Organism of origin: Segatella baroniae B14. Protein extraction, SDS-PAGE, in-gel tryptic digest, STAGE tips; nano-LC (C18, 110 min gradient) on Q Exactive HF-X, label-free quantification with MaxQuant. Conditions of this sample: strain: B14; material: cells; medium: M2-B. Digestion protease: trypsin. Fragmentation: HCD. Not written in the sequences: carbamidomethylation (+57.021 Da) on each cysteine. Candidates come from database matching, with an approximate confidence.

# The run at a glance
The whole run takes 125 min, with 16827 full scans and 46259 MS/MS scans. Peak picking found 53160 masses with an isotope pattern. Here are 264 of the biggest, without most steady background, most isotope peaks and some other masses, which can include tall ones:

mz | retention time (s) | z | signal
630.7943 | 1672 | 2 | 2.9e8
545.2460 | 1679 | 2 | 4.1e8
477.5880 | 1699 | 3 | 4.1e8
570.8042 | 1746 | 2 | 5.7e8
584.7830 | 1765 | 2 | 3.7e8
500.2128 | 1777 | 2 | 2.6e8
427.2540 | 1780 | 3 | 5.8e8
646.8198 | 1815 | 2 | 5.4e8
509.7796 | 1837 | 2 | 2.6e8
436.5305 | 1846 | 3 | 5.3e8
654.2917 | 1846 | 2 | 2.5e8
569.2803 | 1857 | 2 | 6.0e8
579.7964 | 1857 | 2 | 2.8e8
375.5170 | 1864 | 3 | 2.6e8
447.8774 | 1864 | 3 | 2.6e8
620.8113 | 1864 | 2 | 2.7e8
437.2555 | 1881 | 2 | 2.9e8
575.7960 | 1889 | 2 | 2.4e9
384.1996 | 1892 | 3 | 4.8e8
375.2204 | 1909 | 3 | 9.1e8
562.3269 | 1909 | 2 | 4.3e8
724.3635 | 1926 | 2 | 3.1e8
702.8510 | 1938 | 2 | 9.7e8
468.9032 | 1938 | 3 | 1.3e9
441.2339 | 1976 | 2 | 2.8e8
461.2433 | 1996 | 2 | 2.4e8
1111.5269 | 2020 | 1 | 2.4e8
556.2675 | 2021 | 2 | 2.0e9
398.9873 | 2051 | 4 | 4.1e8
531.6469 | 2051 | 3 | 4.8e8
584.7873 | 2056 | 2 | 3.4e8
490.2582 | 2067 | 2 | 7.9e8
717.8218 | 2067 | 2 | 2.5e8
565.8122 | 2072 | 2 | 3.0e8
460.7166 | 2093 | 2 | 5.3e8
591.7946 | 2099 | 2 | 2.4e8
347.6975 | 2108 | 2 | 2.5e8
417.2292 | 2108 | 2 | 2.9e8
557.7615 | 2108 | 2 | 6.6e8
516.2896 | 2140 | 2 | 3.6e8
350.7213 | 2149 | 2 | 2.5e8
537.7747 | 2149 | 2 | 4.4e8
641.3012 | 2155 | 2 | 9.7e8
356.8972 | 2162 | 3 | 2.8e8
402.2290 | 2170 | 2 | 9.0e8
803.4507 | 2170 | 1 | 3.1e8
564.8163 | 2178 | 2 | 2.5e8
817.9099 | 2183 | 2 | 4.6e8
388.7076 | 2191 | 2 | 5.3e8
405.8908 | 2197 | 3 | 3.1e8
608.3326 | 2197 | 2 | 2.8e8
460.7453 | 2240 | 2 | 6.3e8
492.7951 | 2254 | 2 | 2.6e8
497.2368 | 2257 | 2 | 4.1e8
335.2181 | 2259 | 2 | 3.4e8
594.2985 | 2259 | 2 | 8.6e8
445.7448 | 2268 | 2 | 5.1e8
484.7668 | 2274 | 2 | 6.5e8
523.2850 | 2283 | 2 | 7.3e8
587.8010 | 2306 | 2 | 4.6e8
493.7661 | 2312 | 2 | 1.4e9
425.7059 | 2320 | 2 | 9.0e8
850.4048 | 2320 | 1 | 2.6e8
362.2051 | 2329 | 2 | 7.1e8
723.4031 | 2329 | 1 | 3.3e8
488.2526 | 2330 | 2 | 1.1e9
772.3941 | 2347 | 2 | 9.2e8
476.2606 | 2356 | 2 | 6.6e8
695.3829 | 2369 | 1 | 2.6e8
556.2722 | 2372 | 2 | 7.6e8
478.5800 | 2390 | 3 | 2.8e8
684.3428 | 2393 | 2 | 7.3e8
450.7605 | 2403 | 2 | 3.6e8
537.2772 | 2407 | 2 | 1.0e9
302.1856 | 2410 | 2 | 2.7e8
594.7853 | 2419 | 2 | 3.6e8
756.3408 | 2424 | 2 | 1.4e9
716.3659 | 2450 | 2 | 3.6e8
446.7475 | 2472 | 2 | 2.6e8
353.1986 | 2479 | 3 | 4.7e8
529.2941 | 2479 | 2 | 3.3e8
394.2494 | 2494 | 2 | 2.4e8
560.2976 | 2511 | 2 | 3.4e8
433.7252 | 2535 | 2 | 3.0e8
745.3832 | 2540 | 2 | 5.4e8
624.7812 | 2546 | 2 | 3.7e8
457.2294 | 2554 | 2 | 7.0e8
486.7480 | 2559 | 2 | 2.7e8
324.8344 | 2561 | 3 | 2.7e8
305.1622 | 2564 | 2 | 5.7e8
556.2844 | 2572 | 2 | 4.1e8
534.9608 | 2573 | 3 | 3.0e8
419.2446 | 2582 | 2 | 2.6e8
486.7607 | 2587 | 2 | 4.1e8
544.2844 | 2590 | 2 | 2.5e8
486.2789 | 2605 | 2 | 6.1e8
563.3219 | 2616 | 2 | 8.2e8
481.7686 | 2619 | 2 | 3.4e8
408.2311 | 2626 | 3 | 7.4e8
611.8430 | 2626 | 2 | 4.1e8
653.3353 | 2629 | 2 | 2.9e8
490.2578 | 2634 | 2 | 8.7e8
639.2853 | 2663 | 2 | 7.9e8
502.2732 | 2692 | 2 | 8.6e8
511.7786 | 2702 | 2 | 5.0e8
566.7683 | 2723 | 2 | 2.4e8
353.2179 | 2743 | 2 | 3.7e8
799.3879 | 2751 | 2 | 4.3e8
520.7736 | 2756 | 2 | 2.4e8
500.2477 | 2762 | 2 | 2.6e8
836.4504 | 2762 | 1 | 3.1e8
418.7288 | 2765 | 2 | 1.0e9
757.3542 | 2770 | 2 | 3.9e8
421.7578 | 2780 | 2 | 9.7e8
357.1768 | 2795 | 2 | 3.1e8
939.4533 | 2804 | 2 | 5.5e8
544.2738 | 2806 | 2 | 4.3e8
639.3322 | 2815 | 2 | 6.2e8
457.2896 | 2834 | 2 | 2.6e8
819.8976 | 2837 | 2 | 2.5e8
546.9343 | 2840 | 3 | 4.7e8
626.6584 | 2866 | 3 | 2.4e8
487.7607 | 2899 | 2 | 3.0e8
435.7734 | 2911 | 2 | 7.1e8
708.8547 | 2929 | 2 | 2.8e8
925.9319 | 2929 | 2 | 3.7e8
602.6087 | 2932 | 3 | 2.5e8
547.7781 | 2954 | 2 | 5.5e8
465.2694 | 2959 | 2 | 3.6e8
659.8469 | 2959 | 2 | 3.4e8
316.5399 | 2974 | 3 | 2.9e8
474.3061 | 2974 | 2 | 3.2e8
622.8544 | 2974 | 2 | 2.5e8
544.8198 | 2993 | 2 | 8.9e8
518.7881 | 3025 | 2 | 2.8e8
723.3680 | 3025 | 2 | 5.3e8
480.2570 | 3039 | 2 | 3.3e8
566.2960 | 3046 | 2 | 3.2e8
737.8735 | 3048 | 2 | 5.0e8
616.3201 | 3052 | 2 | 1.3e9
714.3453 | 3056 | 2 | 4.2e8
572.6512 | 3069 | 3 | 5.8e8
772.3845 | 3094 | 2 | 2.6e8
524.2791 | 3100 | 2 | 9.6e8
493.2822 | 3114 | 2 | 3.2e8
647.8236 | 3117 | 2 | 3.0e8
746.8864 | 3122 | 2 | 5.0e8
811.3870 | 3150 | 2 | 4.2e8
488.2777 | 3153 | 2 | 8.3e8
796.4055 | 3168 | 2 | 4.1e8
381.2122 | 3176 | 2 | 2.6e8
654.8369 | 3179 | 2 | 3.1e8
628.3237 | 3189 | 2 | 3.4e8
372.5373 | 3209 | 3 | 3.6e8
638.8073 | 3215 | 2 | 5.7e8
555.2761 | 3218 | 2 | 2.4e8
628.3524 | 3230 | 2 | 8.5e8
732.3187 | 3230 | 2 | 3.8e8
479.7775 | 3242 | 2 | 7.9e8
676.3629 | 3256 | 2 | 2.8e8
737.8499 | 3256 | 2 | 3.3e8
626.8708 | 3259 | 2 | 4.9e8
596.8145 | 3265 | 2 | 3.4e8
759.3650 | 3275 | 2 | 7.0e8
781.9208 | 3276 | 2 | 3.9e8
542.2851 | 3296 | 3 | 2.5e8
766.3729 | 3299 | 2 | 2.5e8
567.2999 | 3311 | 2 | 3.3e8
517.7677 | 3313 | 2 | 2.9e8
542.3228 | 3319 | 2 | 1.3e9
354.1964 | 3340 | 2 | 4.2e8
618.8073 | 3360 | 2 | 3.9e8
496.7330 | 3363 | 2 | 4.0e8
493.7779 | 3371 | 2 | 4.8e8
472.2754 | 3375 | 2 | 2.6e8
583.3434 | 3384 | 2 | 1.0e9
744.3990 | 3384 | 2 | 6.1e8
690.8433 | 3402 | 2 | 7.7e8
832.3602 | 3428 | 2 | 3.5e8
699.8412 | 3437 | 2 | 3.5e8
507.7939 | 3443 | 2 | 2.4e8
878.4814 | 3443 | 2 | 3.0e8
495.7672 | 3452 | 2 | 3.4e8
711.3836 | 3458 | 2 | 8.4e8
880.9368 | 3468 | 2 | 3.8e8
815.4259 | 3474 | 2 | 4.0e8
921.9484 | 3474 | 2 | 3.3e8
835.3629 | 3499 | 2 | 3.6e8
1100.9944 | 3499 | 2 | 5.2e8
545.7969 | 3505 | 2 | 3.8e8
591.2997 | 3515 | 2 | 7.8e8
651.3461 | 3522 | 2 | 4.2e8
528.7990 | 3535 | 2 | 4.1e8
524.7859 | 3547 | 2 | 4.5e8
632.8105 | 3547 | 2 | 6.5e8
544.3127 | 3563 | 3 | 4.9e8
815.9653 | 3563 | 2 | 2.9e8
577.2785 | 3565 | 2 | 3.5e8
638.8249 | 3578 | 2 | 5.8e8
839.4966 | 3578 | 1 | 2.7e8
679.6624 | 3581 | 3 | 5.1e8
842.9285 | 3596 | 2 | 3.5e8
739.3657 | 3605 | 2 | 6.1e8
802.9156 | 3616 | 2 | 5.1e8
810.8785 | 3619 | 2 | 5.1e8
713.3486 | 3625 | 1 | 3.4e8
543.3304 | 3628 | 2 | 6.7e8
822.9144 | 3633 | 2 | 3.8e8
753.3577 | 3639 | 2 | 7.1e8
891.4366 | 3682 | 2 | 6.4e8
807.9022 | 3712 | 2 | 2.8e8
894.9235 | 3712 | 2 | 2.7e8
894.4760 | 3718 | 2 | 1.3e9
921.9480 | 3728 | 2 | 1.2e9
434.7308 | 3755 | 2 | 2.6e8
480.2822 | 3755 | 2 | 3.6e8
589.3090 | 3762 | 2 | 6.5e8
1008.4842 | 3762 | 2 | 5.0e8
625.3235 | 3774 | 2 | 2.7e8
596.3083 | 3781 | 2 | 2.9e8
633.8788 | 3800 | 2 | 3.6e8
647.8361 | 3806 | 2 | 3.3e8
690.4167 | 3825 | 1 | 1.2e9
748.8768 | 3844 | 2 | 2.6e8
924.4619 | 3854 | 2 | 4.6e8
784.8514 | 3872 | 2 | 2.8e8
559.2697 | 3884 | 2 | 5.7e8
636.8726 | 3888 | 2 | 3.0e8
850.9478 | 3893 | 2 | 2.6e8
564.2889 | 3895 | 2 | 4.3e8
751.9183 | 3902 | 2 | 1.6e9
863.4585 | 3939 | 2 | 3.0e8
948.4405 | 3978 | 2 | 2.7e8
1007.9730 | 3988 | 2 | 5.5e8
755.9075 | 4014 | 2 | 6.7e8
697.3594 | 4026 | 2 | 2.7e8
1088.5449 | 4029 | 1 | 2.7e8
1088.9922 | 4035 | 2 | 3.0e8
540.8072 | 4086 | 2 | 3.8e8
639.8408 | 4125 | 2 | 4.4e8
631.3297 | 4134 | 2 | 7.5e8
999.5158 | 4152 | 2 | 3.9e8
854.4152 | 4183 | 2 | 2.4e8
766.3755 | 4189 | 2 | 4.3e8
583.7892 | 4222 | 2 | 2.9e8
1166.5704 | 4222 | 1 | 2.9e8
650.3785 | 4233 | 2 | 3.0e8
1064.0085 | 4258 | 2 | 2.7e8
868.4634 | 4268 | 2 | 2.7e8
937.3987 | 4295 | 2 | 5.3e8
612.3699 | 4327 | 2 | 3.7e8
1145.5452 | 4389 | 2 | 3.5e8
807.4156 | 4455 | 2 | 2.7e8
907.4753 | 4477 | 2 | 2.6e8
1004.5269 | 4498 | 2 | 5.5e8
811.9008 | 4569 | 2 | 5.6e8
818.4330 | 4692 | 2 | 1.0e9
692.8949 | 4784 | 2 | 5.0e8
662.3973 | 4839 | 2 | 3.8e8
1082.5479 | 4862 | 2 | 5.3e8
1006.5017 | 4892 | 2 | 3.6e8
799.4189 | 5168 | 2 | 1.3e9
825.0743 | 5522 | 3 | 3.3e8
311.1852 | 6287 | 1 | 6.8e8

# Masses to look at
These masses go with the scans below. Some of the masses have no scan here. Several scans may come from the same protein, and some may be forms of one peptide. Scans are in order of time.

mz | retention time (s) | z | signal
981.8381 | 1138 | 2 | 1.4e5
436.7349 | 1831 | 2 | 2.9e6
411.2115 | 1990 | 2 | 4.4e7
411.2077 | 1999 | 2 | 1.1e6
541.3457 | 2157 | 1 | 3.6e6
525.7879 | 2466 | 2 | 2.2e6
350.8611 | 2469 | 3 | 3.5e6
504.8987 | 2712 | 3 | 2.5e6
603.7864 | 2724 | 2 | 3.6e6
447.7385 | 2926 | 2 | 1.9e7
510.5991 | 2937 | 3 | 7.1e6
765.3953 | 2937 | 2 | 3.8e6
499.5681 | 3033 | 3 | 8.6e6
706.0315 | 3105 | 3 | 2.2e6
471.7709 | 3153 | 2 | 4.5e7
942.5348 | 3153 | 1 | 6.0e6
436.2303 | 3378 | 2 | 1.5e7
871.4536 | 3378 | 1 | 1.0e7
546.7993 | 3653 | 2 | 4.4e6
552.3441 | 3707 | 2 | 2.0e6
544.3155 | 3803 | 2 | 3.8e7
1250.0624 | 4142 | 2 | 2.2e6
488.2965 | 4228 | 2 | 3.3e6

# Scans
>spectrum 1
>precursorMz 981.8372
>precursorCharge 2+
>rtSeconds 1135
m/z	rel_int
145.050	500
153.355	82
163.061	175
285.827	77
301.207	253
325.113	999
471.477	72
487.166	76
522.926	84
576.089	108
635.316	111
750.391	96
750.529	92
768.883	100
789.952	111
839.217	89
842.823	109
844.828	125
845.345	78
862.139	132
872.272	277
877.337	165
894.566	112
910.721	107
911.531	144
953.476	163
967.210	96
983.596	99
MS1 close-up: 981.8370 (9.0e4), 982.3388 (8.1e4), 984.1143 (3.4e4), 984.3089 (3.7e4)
Sequences that fit: none found

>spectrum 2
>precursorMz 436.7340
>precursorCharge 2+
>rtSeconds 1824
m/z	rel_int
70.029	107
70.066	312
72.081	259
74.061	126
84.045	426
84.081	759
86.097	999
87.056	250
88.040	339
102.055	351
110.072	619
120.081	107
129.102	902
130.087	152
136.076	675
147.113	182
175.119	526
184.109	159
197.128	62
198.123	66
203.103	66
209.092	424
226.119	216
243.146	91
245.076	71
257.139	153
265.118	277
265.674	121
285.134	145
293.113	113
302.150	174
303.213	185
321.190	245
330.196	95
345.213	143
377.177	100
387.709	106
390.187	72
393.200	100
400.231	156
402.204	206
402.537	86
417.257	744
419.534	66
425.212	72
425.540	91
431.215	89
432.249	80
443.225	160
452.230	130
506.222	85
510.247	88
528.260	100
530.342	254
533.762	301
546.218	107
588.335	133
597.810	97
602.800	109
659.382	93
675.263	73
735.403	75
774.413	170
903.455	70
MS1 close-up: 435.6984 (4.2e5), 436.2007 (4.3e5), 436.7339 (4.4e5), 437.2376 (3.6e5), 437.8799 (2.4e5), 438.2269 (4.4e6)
Sequences that fit:
#1 HFGVSPTK [confident]
Protein: Aspartyl protease (PBR_1656, D8DVP8, Segatella baroniae)
Peak annotations:
P immonium: 70.066
V immonium: 72.081
T immonium: 74.061
K-NH3 immonium: 84.081
H immonium: 110.072
F immonium: 120.081
y1-H2O: 129.102
y1-NH3: 130.087
y1: 147.113
a2: 257.139
b2: 285.134
y3: 345.213
y4: 432.249
b5-H2O: 510.247
b5: 528.260
y6: 588.335
y7: 735.403
Another precursor seems to contribute: NKYEDEINKR, charge 3, m/z 436.89; its peaks: y1 175.119, b2 243.146, y2 303.213, y3 417.257, y4 530.342, y5 659.382, y6 774.413, y7 903.455

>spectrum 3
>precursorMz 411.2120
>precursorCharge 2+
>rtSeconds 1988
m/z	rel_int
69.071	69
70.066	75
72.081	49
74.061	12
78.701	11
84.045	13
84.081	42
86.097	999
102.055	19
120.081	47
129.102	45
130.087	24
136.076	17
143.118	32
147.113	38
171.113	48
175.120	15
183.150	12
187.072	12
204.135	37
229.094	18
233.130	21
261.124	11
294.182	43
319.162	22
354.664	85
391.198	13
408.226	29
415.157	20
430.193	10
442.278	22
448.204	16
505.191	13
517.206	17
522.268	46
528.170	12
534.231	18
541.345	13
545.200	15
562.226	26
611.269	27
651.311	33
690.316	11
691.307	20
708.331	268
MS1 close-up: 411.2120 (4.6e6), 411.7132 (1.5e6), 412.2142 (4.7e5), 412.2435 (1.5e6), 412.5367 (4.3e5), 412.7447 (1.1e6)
Sequences that fit:
#1 IGENNFK [confident]
Protein: Aspartyl protease (PBR_1656, D8DVP8, Segatella baroniae)
Peak annotations:
E-H2O immonium: 84.045
K-NH3 immonium: 84.081
L/I immonium: 86.097
E immonium: 102.055
F immonium: 120.081
y1-H2O: 129.102
y1-NH3: 130.087
a2: 143.118
y1: 147.113
b2: 171.113
int(GE): 187.072
int(NN): 229.094
y2: 294.182
y3-NH3: 391.198
y3: 408.226
int(GENN): 415.157
y4: 522.268
y5: 651.311
y6-H2O: 690.316
y6-NH3: 691.307
y6: 708.331

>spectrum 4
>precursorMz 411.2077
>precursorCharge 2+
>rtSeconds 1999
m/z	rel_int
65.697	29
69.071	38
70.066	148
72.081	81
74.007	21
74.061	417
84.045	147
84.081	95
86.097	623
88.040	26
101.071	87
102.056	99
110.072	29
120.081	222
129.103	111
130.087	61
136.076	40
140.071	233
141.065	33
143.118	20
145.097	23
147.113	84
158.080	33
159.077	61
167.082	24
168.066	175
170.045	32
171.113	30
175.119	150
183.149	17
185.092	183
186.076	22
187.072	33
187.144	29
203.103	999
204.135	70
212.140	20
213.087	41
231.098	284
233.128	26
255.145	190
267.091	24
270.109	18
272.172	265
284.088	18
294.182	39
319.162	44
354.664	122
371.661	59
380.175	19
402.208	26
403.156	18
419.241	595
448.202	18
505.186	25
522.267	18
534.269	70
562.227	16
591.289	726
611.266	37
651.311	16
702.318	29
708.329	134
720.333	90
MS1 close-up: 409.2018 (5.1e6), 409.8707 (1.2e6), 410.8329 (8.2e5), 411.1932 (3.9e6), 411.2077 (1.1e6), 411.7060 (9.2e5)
The same precursor as scan 3 and at about the same time. The peaks in common include that scan's b2, y1, y2, y4, y5 and y6.
Sequences that fit:
#1 IGENNFK [probable]
Protein: Aspartyl protease (PBR_1656, D8DVP8, Segatella baroniae)
Peak annotations:
E-H2O immonium: 84.045
K-NH3 immonium: 84.081
L/I immonium: 86.097
E immonium: 102.056
F immonium: 120.081
y1-H2O: 129.103
y1-NH3: 130.087
a2: 143.118
y1: 147.113
b2: 171.113
y2: 294.182
prec-H2O^2: 402.208
y4: 522.267
y5: 651.311
y6: 708.329
Another precursor seems to contribute: TEGDFPR, charge 2, m/z 411.19; its peaks: y1 175.119, b2 231.098, y2 272.172, y3 419.241, y4 534.269, y5 591.289, y6 720.333

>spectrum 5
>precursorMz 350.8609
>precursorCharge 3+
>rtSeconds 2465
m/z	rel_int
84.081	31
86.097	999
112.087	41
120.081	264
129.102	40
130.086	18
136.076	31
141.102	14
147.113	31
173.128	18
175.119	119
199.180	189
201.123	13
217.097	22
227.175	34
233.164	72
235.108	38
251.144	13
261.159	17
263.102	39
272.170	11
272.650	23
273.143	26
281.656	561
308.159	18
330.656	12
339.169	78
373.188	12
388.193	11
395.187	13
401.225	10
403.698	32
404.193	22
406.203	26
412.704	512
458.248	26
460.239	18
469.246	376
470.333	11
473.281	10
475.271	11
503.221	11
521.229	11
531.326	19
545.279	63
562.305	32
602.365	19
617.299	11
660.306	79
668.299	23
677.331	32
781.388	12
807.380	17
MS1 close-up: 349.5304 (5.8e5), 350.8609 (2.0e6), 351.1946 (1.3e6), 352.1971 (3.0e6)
Sequences that fit:
#1 ILFDSGSRR [confident]
Protein: Aspartyl protease (PBR_1656, D8DVP8, Segatella baroniae)
Peak annotations:
L/I immonium: 86.097
R-NH3 immonium: 112.087
F immonium: 120.081
y1: 175.119
a2: 199.180
b2: 227.175
int(LF-CO): 233.164
int(FD-CO): 235.108
int(LF): 261.159
int(FD): 263.102
y5-H2O^2: 272.650
y5-NH3^2: 273.143
y5^2: 281.656
y6-NH3^2: 330.656
y6^2: 339.169
int(SGSR): 388.193
y3-NH3: 401.225
y7-H2O^2: 403.698
y7-NH3^2: 404.193
y7^2: 412.704
y4-NH3: 458.248
y8-H2O^2: 460.239
y8^2: 469.246
y4: 475.271
y5-NH3: 545.279
y5: 562.305
y6-NH3: 660.306
y6: 677.331
y7-NH3: 807.380

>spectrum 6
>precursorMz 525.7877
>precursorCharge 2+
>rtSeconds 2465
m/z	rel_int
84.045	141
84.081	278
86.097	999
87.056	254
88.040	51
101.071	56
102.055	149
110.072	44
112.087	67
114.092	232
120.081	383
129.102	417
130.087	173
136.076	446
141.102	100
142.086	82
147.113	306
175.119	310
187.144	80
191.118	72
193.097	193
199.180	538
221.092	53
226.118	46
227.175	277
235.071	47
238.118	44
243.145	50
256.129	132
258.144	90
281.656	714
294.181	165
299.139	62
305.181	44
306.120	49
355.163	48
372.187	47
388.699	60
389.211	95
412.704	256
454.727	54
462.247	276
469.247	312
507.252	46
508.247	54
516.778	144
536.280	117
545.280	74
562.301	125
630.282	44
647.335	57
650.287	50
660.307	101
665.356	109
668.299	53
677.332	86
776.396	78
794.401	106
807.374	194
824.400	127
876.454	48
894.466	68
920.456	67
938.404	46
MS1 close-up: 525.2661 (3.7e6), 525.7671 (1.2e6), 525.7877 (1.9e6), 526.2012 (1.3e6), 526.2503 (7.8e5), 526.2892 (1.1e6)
The same neutral mass as scan 5, at another charge and at about the same time. Shared peaks include scan 5's b2, y1, y5, y5^2, y6, y7^2 and y8^2.
Sequences that fit:
#1 ILFDSGSRR [confident]
Protein: Aspartyl protease (PBR_1656, D8DVP8, Segatella baroniae)
Peak annotations:
L/I immonium: 86.097
D immonium: 88.040
R-NH3 immonium: 112.087
F immonium: 120.081
y1: 175.119
a2: 199.180
b2: 227.175
y5^2: 281.656
y7^2: 412.704
y8^2: 469.247
prec-H2O^2: 516.778
y5-NH3: 545.280
y5: 562.301
y6-NH3: 660.307
y6: 677.332
y7-NH3: 807.374
y7: 824.400
b8: 876.454
y8-NH3: 920.456

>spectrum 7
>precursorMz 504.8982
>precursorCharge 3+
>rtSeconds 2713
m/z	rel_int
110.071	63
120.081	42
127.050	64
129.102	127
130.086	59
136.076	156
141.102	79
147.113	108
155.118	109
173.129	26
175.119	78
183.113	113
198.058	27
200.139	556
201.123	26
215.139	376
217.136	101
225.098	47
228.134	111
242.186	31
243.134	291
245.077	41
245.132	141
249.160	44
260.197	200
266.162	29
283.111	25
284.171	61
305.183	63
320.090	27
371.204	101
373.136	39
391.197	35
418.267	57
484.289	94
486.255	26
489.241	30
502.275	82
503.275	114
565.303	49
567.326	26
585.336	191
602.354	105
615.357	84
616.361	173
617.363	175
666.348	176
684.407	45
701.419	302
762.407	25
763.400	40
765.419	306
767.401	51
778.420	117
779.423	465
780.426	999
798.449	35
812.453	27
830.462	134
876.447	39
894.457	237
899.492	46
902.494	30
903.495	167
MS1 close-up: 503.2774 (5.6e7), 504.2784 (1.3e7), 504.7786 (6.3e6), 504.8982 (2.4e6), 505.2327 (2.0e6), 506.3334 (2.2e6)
Sequences that fit:
#1 GDM(ox)MYTNVTLSHK [probable]
#2 GDMM(ox)YTNVTLSHK [unlikely]
Localization is not certain.
Protein: Aspartyl protease (PBR_1656, D8DVP8, Segatella baroniae)
Peak annotations for the first candidate:
H immonium: 110.071
y1-H2O: 129.102
y1-NH3: 130.086
Y immonium: 136.076
y1: 147.113
y2-H2O: 266.162
y2: 284.171
b3: 320.090
y3: 371.204
y4: 484.289
y5-H2O: 567.326
y5: 585.336
y6: 684.407
y7-H2O: 780.426
y7: 798.449
y8: 899.492
Another precursor seems to contribute: IEVTM(ox)LSAK, charge 2, m/z 504.28; its peaks: b2 243.134, y3 305.183, y4 418.267, y5 565.303, y6 666.348, y7 765.419, y8 894.457

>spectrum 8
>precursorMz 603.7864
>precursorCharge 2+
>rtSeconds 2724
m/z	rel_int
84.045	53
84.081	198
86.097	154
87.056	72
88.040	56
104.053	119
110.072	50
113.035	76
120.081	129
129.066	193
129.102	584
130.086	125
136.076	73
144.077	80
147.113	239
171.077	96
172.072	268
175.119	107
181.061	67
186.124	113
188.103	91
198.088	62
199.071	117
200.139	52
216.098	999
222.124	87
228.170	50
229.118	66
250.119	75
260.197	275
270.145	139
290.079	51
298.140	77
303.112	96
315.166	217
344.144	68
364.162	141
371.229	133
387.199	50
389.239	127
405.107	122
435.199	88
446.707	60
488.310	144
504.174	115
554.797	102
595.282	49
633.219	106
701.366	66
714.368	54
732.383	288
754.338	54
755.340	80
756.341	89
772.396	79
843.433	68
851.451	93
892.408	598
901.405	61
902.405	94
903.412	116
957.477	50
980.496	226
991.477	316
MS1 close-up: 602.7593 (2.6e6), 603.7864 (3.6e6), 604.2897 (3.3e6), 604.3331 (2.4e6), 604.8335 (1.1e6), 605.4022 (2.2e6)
Sequences that fit:
#1 TNVCEDVELK [confident]
Protein: Aspartyl protease (PBR_1656, D8DVP8, Segatella baroniae)
Peak annotations:
E-H2O immonium: 84.045
K-NH3 immonium: 84.081
L/I immonium: 86.097
N immonium: 87.056
D immonium: 88.040
y1-H2O: 129.102
y1-NH3: 130.086
y1: 147.113
a2: 188.103
b2-H2O: 198.088
b2-NH3: 199.071
b2: 216.098
int(VE): 229.118
y2: 260.197
int(CE): 290.079
b3-NH3: 298.140
b3: 315.166
int(EDV): 344.144
y3-H2O: 371.229
y3: 389.239
int(CED): 405.107
y7^2: 446.707
y4: 488.310
int(VCED): 504.174
y6-H2O: 714.368
y6: 732.383
y7: 892.408
y8: 991.477

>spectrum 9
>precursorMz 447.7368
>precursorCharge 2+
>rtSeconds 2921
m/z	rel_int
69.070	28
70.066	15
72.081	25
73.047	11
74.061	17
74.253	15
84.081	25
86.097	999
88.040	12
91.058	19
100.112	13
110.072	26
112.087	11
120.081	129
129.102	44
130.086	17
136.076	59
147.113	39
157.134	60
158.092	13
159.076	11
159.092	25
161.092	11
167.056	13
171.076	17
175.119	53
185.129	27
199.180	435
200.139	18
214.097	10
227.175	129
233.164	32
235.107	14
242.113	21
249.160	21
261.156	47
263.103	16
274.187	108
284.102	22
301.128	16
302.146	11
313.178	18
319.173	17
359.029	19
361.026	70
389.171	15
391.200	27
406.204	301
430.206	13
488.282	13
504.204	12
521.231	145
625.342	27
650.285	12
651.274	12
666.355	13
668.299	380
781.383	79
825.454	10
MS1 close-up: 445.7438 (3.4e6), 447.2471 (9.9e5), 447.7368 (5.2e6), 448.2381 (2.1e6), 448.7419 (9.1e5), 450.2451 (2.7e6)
Relative to scan 6, the neutral mass is about 156.10 Da lighter. The peaks in common include scan 6's b2 and y1. Moved by the same mass, divided by the ion's charge: that scan's y5 to 406.204 (y4 here), y6 to 521.231 (y5 here), y7 to 668.299 (y6 here), y8^2 to 391.200 (y7^2 here).
Sequences that fit:
#1 ILFDSGSR [confident]
Protein: Aspartyl protease (PBR_1656, D8DVP8, Segatella baroniae)
Peak annotations:
L/I immonium: 86.097
D immonium: 88.040
R-NH3 immonium: 112.087
F immonium: 120.081
y1-NH3: 158.092
y1: 175.119
a2: 199.180
b2: 227.175
int(FD-CO): 235.107
int(FD): 263.103
y3-NH3: 302.146
y3: 319.173
y7^2: 391.200
y4: 406.204
y5-NH3: 504.204
y5: 521.231
y6-H2O: 650.285
y6-NH3: 651.274
y6: 668.299
y7: 781.383

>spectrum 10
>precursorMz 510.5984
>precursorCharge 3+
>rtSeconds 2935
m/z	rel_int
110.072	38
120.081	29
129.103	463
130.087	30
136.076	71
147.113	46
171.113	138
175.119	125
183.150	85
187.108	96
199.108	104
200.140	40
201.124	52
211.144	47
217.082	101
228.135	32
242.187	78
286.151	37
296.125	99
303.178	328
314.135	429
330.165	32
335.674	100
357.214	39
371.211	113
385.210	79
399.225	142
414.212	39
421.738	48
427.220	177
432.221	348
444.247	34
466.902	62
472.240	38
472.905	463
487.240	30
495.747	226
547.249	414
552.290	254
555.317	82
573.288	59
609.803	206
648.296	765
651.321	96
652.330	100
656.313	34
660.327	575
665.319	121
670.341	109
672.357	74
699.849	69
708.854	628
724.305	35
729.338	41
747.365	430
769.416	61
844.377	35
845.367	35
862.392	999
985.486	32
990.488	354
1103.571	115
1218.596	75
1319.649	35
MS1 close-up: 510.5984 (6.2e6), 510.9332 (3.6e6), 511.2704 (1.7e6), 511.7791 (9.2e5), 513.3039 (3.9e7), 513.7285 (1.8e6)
Sequences that fit:
#1 IPTDLKDVTDEQR [confident]
Protein: Probable transcriptional regulatory protein PBR_2572 (PBR_2572, D8DYS7, Segatella baroniae)
Peak annotations:
int(PT-CO): 171.113
y1: 175.119
a2: 183.150
int(PT): 199.108
int(VT): 201.124
b2: 211.144
int(TD): 217.082
int(LK): 242.187
y2-NH3: 286.151
int(PTD-H2O): 296.125
y2: 303.178
int(PTD): 314.135
int(TDL): 330.165
int(DLK): 357.214
a4: 399.225
y3-H2O: 414.212
b4: 427.220
y3: 432.221
int(KDVT): 444.247
int(DLKD): 472.240
y12^3: 472.905
y8^2: 495.747
y4: 547.249
y9^2: 552.290
int(PTDLK): 555.317
y10^2: 609.803
y5: 648.296
y11-H2O^2: 651.321
y11^2: 660.327
int(PTDLKD): 670.341
y12-H2O^2: 699.849
y12^2: 708.854
y6: 747.365
y7-H2O: 844.377
y7-NH3: 845.367
y7: 862.392
y8: 990.488
y9: 1103.571
y10: 1218.596
y11: 1319.649

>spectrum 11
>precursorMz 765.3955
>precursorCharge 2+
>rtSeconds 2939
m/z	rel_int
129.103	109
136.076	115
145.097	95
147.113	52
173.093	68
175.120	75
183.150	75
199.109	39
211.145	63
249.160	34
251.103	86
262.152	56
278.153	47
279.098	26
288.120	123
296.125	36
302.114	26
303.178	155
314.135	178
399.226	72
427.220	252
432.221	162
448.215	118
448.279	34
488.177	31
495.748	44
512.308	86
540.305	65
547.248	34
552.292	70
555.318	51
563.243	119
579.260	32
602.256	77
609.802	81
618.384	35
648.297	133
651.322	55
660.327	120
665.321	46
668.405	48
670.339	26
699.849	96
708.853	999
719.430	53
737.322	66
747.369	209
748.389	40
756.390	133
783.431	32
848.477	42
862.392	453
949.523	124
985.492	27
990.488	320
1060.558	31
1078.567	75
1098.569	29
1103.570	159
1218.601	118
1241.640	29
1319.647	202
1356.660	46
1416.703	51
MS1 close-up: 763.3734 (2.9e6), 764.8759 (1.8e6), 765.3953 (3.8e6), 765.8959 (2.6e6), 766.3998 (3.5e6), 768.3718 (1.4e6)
The same neutral mass as scan 10, at another charge and at about the same time. The peaks in common include that scan's y8^2, y9, y9^2, y10, y10^2, y11, y11^2 and y12^2.
Sequences that fit:
#1 IPTDLKDVTDEQR [confident]
Protein: Probable transcriptional regulatory protein PBR_2572 (PBR_2572, D8DYS7, Segatella baroniae)
Peak annotations:
y1: 175.120
a2: 183.150
int(PT): 199.109
b2: 211.145
int(PTD-H2O): 296.125
y2: 303.178
int(PTD): 314.135
a4: 399.226
b4: 427.220
y3: 432.221
y8^2: 495.748
a5: 512.308
b5: 540.305
y4: 547.248
y9^2: 552.292
int(PTDLK): 555.318
y10^2: 609.802
y5: 648.297
y11-H2O^2: 651.322
y11^2: 660.327
b6: 668.405
int(PTDLKD): 670.339
y12-H2O^2: 699.849
y12^2: 708.853
y6: 747.369
prec-H2O^2: 756.390
b7: 783.431
y7: 862.392
y8: 990.488
b10: 1098.569
y9: 1103.570
y10: 1218.601
y11: 1319.647
y12: 1416.703

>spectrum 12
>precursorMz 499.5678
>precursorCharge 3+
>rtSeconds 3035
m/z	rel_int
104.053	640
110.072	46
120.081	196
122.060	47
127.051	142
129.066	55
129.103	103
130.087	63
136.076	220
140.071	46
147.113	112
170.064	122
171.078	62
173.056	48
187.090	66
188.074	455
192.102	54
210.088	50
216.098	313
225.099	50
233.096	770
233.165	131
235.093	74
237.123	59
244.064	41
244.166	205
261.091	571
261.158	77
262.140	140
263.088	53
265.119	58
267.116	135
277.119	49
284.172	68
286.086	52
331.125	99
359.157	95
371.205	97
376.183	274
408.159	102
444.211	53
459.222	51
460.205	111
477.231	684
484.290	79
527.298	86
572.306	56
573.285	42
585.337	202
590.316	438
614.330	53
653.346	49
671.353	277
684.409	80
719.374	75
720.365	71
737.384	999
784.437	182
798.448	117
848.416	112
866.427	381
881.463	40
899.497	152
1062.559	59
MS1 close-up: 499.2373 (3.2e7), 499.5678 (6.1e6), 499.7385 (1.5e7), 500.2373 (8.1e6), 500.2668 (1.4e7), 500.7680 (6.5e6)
Compared with scan 7, the neutral mass is about 15.99 Da lighter. Shared peaks include that scan's y1, y2, y3, y4, y5, y6, y7 and y8.
Sequences that fit:
#1 GDMMYTNVTLSHK [confident]
Protein: Aspartyl protease (PBR_1656, D8DVP8, Segatella baroniae)
Peak annotations:
M immonium: 104.053
H immonium: 110.072
y1-H2O: 129.103
y1-NH3: 130.087
Y immonium: 136.076
y1: 147.113
b2: 173.056
y2: 284.172
b3-H2O: 286.086
y3: 371.205
y4: 484.290
y5: 585.337
y6: 684.409
y7: 798.448
y8: 899.497
y9: 1062.559
Another precursor seems to contribute: MEFLTNDK, charge 2, m/z 499.24; its peaks: b2 261.091, y2 262.140, y3 376.183, b3 408.159, y4 477.231, y5 590.316, y6 737.384, y7 866.427

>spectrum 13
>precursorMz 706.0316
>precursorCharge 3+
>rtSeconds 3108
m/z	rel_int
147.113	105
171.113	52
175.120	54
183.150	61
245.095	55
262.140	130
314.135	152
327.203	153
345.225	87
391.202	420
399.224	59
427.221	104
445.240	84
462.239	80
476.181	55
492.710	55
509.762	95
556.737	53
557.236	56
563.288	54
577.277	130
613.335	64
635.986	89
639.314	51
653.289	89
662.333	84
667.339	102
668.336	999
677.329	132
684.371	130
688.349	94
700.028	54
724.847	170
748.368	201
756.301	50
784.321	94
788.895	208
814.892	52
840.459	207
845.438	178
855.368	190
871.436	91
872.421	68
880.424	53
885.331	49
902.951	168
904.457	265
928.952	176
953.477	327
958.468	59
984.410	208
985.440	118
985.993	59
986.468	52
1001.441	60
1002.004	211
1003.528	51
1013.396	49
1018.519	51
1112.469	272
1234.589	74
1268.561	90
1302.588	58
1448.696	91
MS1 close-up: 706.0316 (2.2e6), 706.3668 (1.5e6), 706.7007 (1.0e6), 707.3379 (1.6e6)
Relative to scan 11, this peptide measures about 586.30 Da heavier. Shared peaks include scan 11's b4. Moved by the same mass, divided by the ion's charge: scan 11's y3 to 1018.519 (y8 here), y5 to 1234.589 (y10 here), y7 to 1448.696 (y12 here), y8^2 to 788.895 (y13^2 here), y9^2 to 845.438 (y14^2 here).
Sequences that fit:
#1 IPTDLKDVTDEQRETIDK [confident]
Protein: Probable transcriptional regulatory protein PBR_2572 (PBR_2572, D8DYS7, Segatella baroniae)
Peak annotations:
y1: 147.113
a2: 183.150
y2: 262.140
int(PTD): 314.135
a4: 399.224
b4: 427.221
y7^2: 445.240
y8^2: 509.762
y16^3: 635.986
y11^2: 667.339
y17^3: 668.336
prec-H2O^3: 700.028
y12^2: 724.847
y13^2: 788.895
y14^2: 845.438
b15^2: 871.436
y15^2: 902.951
y16^2: 953.477
y17^2: 1002.004
y8: 1018.519
y10: 1234.589
y12: 1448.696

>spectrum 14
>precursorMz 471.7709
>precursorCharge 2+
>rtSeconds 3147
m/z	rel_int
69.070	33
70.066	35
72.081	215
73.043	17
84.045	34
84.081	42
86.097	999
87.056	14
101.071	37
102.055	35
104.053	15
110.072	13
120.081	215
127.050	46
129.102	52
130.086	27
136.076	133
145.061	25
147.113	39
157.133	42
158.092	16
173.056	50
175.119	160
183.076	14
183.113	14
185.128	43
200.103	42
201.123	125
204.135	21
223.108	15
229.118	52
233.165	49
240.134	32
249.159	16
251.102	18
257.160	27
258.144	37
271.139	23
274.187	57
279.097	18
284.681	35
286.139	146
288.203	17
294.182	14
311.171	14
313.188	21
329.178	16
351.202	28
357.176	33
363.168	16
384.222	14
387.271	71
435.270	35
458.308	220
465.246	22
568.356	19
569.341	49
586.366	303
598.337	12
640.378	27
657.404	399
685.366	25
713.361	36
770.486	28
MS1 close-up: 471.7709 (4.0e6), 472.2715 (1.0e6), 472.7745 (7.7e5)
Sequences that fit:
#1 GDIAQALVR [confident]
Protein: Aspartyl protease (PBR_1656, D8DVP8, Segatella baroniae)
Peak annotations:
V immonium: 72.081
Q-NH3 immonium: 84.045
L/I immonium: 86.097
Q immonium: 101.071
a2: 145.061
int(IA-CO): 157.133
y1-NH3: 158.092
b2: 173.056
y1: 175.119
int(IA): 185.128
int(AQ): 200.103
int(DI-CO): 201.123
int(DI): 229.118
y2-NH3: 257.160
a3: 258.144
int(AQA): 271.139
y2: 274.187
b3: 286.139
int(IAQ): 313.188
b4: 357.176
int(IAQA): 384.222
y3: 387.271
y4: 458.308
y5-NH3: 569.341
y5: 586.366
y6-NH3: 640.378
y6: 657.404
y7: 770.486

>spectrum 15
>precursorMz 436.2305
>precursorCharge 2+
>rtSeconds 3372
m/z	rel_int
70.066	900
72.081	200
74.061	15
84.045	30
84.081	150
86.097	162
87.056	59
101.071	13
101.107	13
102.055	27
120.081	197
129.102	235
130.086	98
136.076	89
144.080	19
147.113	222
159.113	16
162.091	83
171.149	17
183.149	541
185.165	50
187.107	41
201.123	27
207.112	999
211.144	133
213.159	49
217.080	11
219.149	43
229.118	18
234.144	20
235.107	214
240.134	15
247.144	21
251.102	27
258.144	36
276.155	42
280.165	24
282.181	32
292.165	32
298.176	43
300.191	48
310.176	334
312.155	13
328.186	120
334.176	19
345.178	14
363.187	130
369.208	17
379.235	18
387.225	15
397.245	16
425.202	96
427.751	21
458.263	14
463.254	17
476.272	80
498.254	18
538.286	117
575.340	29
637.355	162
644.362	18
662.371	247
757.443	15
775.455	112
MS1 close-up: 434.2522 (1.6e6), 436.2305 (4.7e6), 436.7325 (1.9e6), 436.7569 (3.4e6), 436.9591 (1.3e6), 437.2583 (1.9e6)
Sequences that fit:
#1 SFVLDYK [confident]
Protein: Aspartyl protease (PBR_1656, D8DVP8, Segatella baroniae)
Peak annotations:
V immonium: 72.081
K-NH3 immonium: 84.081
L/I immonium: 86.097
K immonium: 101.107
F immonium: 120.081
y1-H2O: 129.102
y1-NH3: 130.086
Y immonium: 136.076
y1: 147.113
int(VL-CO): 185.165
int(LD-CO): 201.123
a2: 207.112
int(VL): 213.159
int(FV-CO): 219.149
int(LD): 229.118
b2: 235.107
int(FV): 247.144
y2-H2O: 292.165
y2: 310.176
int(VLD): 328.186
b3: 334.176
y3: 425.202
y4: 538.286
y5: 637.355

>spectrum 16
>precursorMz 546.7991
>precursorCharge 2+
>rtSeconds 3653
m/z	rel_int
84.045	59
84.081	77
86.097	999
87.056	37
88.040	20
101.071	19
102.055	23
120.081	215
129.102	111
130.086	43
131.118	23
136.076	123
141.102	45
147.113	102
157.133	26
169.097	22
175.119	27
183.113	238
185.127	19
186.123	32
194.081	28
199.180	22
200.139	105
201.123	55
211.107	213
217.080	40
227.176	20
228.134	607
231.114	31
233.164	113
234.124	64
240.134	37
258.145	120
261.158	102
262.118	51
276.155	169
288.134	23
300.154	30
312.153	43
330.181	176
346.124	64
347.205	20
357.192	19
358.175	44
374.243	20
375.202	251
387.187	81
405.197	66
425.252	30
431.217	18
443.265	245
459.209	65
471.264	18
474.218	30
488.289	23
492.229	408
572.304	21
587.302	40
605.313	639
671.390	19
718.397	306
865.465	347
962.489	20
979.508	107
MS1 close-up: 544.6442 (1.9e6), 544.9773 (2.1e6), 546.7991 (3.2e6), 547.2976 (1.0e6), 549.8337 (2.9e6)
Sequences that fit:
#1 LNFIISEEK [confident]
Protein: Aspartyl protease (PBR_1656, D8DVP8, Segatella baroniae)
Peak annotations:
E-H2O immonium: 84.045
K-NH3 immonium: 84.081
L/I immonium: 86.097
N immonium: 87.056
E immonium: 102.055
F immonium: 120.081
y1-H2O: 129.102
y1-NH3: 130.086
y1: 147.113
int(IS-H2O): 183.113
int(II-CO): 199.180
a2: 200.139
int(IS): 201.123
b2-NH3: 211.107
int(SE): 217.080
int(II): 227.176
b2: 228.134
int(FI-CO): 233.164
int(NF-CO): 234.124
y2-H2O: 258.145
int(FI): 261.158
int(NF): 262.118
y2: 276.155
int(SEE): 346.124
a3: 347.205
b3-H2O: 357.192
b3-NH3: 358.175
int(FII): 374.243
b3: 375.202
y3-H2O: 387.187
y3: 405.197
int(ISEE): 459.209
b4-NH3: 471.264
y4-H2O: 474.218
b4: 488.289
y4: 492.229
y5-H2O: 587.302
y5: 605.313
y6: 718.397
y7: 865.465
y8-NH3: 962.489
y8: 979.508

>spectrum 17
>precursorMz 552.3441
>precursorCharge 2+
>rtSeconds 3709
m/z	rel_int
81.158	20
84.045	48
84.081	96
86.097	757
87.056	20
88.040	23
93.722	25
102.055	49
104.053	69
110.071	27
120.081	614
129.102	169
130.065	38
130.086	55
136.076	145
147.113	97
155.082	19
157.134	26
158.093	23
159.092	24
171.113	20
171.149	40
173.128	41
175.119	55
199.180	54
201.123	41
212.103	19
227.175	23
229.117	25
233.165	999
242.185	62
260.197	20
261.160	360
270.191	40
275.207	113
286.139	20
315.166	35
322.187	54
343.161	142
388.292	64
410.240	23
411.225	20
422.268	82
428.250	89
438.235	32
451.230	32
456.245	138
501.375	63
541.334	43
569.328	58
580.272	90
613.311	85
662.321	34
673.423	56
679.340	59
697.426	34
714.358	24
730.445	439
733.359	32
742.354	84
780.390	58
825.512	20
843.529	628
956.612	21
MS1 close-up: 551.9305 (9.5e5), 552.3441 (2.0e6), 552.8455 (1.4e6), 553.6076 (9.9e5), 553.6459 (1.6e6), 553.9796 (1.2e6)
Sequences that fit:
#1 FIIGGDILKK [confident]
Protein: Aspartyl protease (PBR_1656, D8DVP8, Segatella baroniae)
Peak annotations:
K-NH3 immonium: 84.081
L/I immonium: 86.097
D immonium: 88.040
F immonium: 120.081
y1-H2O: 129.102
y1-NH3: 130.086
y1: 147.113
int(IG): 171.113
int(II-CO): 199.180
int(DI-CO): 201.123
int(II): 227.175
int(DI): 229.117
a2: 233.165
int(LK): 242.185
b2: 261.160
y2: 275.207
int(GDI): 286.139
int(IGGD): 343.161
y3: 388.292
y8^2: 422.268
y4: 501.375
y6: 673.423
y7: 730.445
y8-H2O: 825.512
y8: 843.529
y9: 956.612

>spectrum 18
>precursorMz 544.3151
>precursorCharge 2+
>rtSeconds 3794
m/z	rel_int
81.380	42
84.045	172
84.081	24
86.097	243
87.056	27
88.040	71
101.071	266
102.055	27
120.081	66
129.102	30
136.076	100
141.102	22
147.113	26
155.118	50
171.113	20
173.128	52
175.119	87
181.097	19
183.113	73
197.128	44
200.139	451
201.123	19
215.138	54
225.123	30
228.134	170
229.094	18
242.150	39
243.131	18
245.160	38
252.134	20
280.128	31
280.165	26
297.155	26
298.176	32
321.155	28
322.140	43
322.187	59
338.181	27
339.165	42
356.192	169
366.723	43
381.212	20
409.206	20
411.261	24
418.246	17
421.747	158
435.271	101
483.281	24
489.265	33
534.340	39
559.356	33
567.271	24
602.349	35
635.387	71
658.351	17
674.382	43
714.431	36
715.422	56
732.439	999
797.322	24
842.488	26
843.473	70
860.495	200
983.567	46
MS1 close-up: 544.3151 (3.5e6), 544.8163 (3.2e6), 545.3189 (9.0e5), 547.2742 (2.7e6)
Sequences that fit:
#1 NIQGTLKWK [unlikely]
Protein: Aspartyl protease (PBR_1656, D8DVP8, Segatella baroniae), if the peptide is right
Peak annotations:
Q-NH3 immonium: 84.045
K-NH3 immonium: 84.081
L/I immonium: 86.097
a1: 87.056
Q immonium: 101.071
y1-H2O: 129.102
y1: 147.113
int(TL-H2O): 197.128
a2: 200.139
int(TL): 215.138
b2: 228.134
int(IQ): 242.150
b3-H2O: 338.181
b3-NH3: 339.165
b3: 356.192
y6^2: 366.723
y7-H2O^2: 421.747
y6-H2O: 714.431
y6: 732.439
y7-H2O: 842.488
y7-NH3: 843.473
y7: 860.495

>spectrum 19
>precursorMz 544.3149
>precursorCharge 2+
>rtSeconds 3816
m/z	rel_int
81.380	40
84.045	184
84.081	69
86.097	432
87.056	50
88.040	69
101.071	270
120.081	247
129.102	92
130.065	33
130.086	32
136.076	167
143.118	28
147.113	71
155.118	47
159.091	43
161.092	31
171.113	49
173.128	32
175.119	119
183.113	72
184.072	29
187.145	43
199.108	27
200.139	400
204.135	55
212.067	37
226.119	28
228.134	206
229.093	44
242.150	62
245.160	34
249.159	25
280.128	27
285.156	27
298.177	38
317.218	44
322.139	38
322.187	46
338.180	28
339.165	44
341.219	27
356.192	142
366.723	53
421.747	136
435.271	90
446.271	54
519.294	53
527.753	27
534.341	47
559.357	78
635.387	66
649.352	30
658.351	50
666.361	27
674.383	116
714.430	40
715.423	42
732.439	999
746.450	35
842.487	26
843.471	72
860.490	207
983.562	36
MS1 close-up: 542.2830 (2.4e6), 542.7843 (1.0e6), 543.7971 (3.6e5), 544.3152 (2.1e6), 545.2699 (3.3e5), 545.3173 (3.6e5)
Sequences that fit:
#1 NIQGTLKWK [possible]
Protein: Aspartyl protease (PBR_1656, D8DVP8, Segatella baroniae), if the peptide is right
Peak annotations:
Q-NH3 immonium: 84.045
K-NH3 immonium: 84.081
L/I immonium: 86.097
a1: 87.056
Q immonium: 101.071
y1-H2O: 129.102
y1-NH3: 130.086
y1: 147.113
W immonium: 159.091
a2: 200.139
b2: 228.134
int(IQ): 242.150
b3-H2O: 338.180
b3-NH3: 339.165
b3: 356.192
y6^2: 366.723
y7-H2O^2: 421.747
y6-H2O: 714.430
y6: 732.439
y7-H2O: 842.487
y7-NH3: 843.471
y7: 860.490

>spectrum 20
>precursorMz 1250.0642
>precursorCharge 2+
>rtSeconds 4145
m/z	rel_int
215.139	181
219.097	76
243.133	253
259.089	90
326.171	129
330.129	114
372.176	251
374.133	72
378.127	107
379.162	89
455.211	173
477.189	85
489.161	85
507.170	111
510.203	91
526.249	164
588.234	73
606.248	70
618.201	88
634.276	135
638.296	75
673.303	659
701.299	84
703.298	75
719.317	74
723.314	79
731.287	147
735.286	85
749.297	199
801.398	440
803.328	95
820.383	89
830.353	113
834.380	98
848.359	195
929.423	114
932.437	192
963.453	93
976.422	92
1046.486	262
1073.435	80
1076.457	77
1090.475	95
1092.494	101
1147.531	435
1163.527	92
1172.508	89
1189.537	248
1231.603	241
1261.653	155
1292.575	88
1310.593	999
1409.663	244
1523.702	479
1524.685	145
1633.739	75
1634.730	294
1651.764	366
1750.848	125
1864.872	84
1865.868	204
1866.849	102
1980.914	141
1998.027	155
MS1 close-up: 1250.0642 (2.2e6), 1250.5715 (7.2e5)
Sequences that fit:
#1 LEEFDDVQNVYTNMKPVEEAE [confident]
Protein: Probable transcriptional regulatory protein PBR_2572 (PBR_2572, D8DYS7, Segatella baroniae)
Peak annotations:
a2: 215.139
y2: 219.097
b2: 243.133
int(PVE): 326.171
y3-H2O: 330.129
b3: 372.176
int(FDD): 378.127
int(YTN): 379.162
int(PVEE): 455.211
y4: 477.189
int(EFDD): 507.170
int(YTNM): 510.203
int(PVEEA): 526.249
b5: 634.276
y6: 673.303
b6-H2O: 731.287
b6: 749.297
y7: 801.398
b7-H2O: 830.353
b7: 848.359
y8: 932.437
b8: 976.422
y9: 1046.486
b9-NH3: 1073.435
b9: 1090.475
y10: 1147.531
b10-NH3: 1172.508
b10: 1189.537
y11-H2O: 1292.575
y11: 1310.593
y12: 1409.663
y13: 1523.702
y14-H2O: 1633.739
y14-NH3: 1634.730
y14: 1651.764
y15: 1750.848
y16: 1865.868
y17: 1980.914

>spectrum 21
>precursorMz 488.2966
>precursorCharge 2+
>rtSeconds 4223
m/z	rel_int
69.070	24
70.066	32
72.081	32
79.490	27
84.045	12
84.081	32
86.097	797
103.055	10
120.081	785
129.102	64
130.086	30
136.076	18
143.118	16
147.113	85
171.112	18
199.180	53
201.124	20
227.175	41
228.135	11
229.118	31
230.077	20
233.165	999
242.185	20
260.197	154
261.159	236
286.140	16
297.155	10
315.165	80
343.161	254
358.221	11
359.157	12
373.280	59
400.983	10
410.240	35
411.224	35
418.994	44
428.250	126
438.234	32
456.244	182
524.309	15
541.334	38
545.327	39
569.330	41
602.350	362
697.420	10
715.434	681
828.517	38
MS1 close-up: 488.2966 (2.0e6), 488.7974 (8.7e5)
Compared with scan 17, this peptide measures about 128.10 Da lighter. Recurring here: that scan's b2 and y1. Moved by the same mass: that scan's y3 to 260.197 (y2 here), y4 to 373.280 (y3 here), y6 to 545.327 (y5 here), y7 to 602.350 (y6 here), y8 to 715.434 (y7 here).
Sequences that fit:
#1 FIIGGDILK [confident]
Protein: Aspartyl protease (PBR_1656, D8DVP8, Segatella baroniae)
Peak annotations:
K-NH3 immonium: 84.081
L/I immonium: 86.097
F immonium: 120.081
y1-H2O: 129.102
y1-NH3: 130.086
int(IG-CO): 143.118
y1: 147.113
int(IG): 171.112
int(II-CO): 199.180
int(DI-CO): 201.124
int(II): 227.175
int(IGG): 228.135
int(DI): 229.118
int(GGD): 230.077
a2: 233.165
y2-H2O: 242.185
y2: 260.197
b2: 261.159
int(GDI): 286.140
int(IGGD): 343.161
y7^2: 358.221
y3: 373.280
y5: 545.327
y6: 602.350
y7-H2O: 697.420
y7: 715.434
y8: 828.517

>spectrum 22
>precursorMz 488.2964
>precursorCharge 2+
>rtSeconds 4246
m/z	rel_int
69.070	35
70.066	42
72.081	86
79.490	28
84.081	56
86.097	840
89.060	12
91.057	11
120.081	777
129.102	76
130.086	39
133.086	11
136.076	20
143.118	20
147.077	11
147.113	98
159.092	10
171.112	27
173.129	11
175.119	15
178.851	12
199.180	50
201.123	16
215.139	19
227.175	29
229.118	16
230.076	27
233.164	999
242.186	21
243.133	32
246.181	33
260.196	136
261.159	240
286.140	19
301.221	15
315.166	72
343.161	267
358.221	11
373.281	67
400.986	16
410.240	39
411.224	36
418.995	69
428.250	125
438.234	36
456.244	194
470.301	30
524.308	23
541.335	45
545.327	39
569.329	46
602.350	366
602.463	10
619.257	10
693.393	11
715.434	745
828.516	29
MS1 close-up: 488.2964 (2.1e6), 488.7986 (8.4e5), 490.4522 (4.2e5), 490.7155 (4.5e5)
Same precursor as scan 21 and at about the same time. Recurring here: scan 21's y1, y2, y3, y5, y6, y7, y7^2 and y8.
Sequences that fit:
#1 FIIGGDILK [confident]
Protein: Aspartyl protease (PBR_1656, D8DVP8, Segatella baroniae)
Peak annotations:
K-NH3 immonium: 84.081
L/I immonium: 86.097
F immonium: 120.081
y1-H2O: 129.102
y1-NH3: 130.086
int(IG-CO): 143.118
y1: 147.113
int(IG): 171.112
int(II-CO): 199.180
int(DI-CO): 201.123
int(II): 227.175
int(DI): 229.118
int(GGD): 230.076
a2: 233.164
y2-H2O: 242.186
y2: 260.196
b2: 261.159
int(GDI): 286.140
int(IGGD): 343.161
y7^2: 358.221
y3: 373.281
y4-H2O: 470.301
y5: 545.327
y6: 602.350
y7: 715.434
y8: 828.516

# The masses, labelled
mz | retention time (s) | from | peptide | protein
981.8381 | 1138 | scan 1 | unlabelled | -
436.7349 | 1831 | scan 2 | HFGVSPTK | Aspartyl protease (D8DVP8)
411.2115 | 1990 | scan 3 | IGENNFK | Aspartyl protease (D8DVP8)
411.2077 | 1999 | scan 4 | IGENNFK | Aspartyl protease (D8DVP8)
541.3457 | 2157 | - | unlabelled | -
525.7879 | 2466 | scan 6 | ILFDSGSRR | Aspartyl protease (D8DVP8)
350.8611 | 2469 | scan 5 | ILFDSGSRR | Aspartyl protease (D8DVP8)
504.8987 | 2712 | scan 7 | GDM(ox)MYTNVTLSHK (site uncertain) | Aspartyl protease (D8DVP8)
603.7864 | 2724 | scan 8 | TNVCEDVELK | Aspartyl protease (D8DVP8)
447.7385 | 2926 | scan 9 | ILFDSGSR | Aspartyl protease (D8DVP8)
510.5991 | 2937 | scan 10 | IPTDLKDVTDEQR | Probable transcriptional regulatory protein PBR_2572 (D8DYS7)
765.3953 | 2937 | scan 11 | IPTDLKDVTDEQR | Probable transcriptional regulatory protein PBR_2572 (D8DYS7)
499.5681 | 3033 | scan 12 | GDMMYTNVTLSHK | Aspartyl protease (D8DVP8)
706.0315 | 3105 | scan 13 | IPTDLKDVTDEQRETIDK | Probable transcriptional regulatory protein PBR_2572 (D8DYS7)
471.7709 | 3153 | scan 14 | GDIAQALVR | Aspartyl protease (D8DVP8)
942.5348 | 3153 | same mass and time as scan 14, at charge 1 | GDIAQALVR | Aspartyl protease (D8DVP8)
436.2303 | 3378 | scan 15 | SFVLDYK | Aspartyl protease (D8DVP8)
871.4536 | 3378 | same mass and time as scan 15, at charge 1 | SFVLDYK | Aspartyl protease (D8DVP8)
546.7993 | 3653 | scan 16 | LNFIISEEK | Aspartyl protease (D8DVP8)
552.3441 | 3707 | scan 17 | FIIGGDILKK | Aspartyl protease (D8DVP8)
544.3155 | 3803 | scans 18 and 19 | NIQGTLKWK (only a guess) | Aspartyl protease (D8DVP8), if the peptide is right
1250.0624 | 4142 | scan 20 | LEEFDDVQNVYTNMKPVEEAE | Probable transcriptional regulatory protein PBR_2572 (D8DYS7)
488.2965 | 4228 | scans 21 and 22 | FIIGGDILK | Aspartyl protease (D8DVP8)

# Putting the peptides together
- Scans 2, 3, 4, 5, 6, 7, 8, 9, 12, 14, 15, 16, 17, 21 and 22: 11 peptides of Aspartyl protease (PBR_1656, D8DVP8, Segatella baroniae). These scans cover residues 29-41, 126-135, 190-198, 204-211, 218-226, 229-254 and 267-273 of its 280 residues. Scans 18 and 19 may belong here too.
- Scans 10, 11, 13 and 20: 3 peptides of Probable transcriptional regulatory protein PBR_2572 (PBR_2572, D8DYS7, Segatella baroniae). These scans cover residues 185-202 and 207-227 of its 227 residues.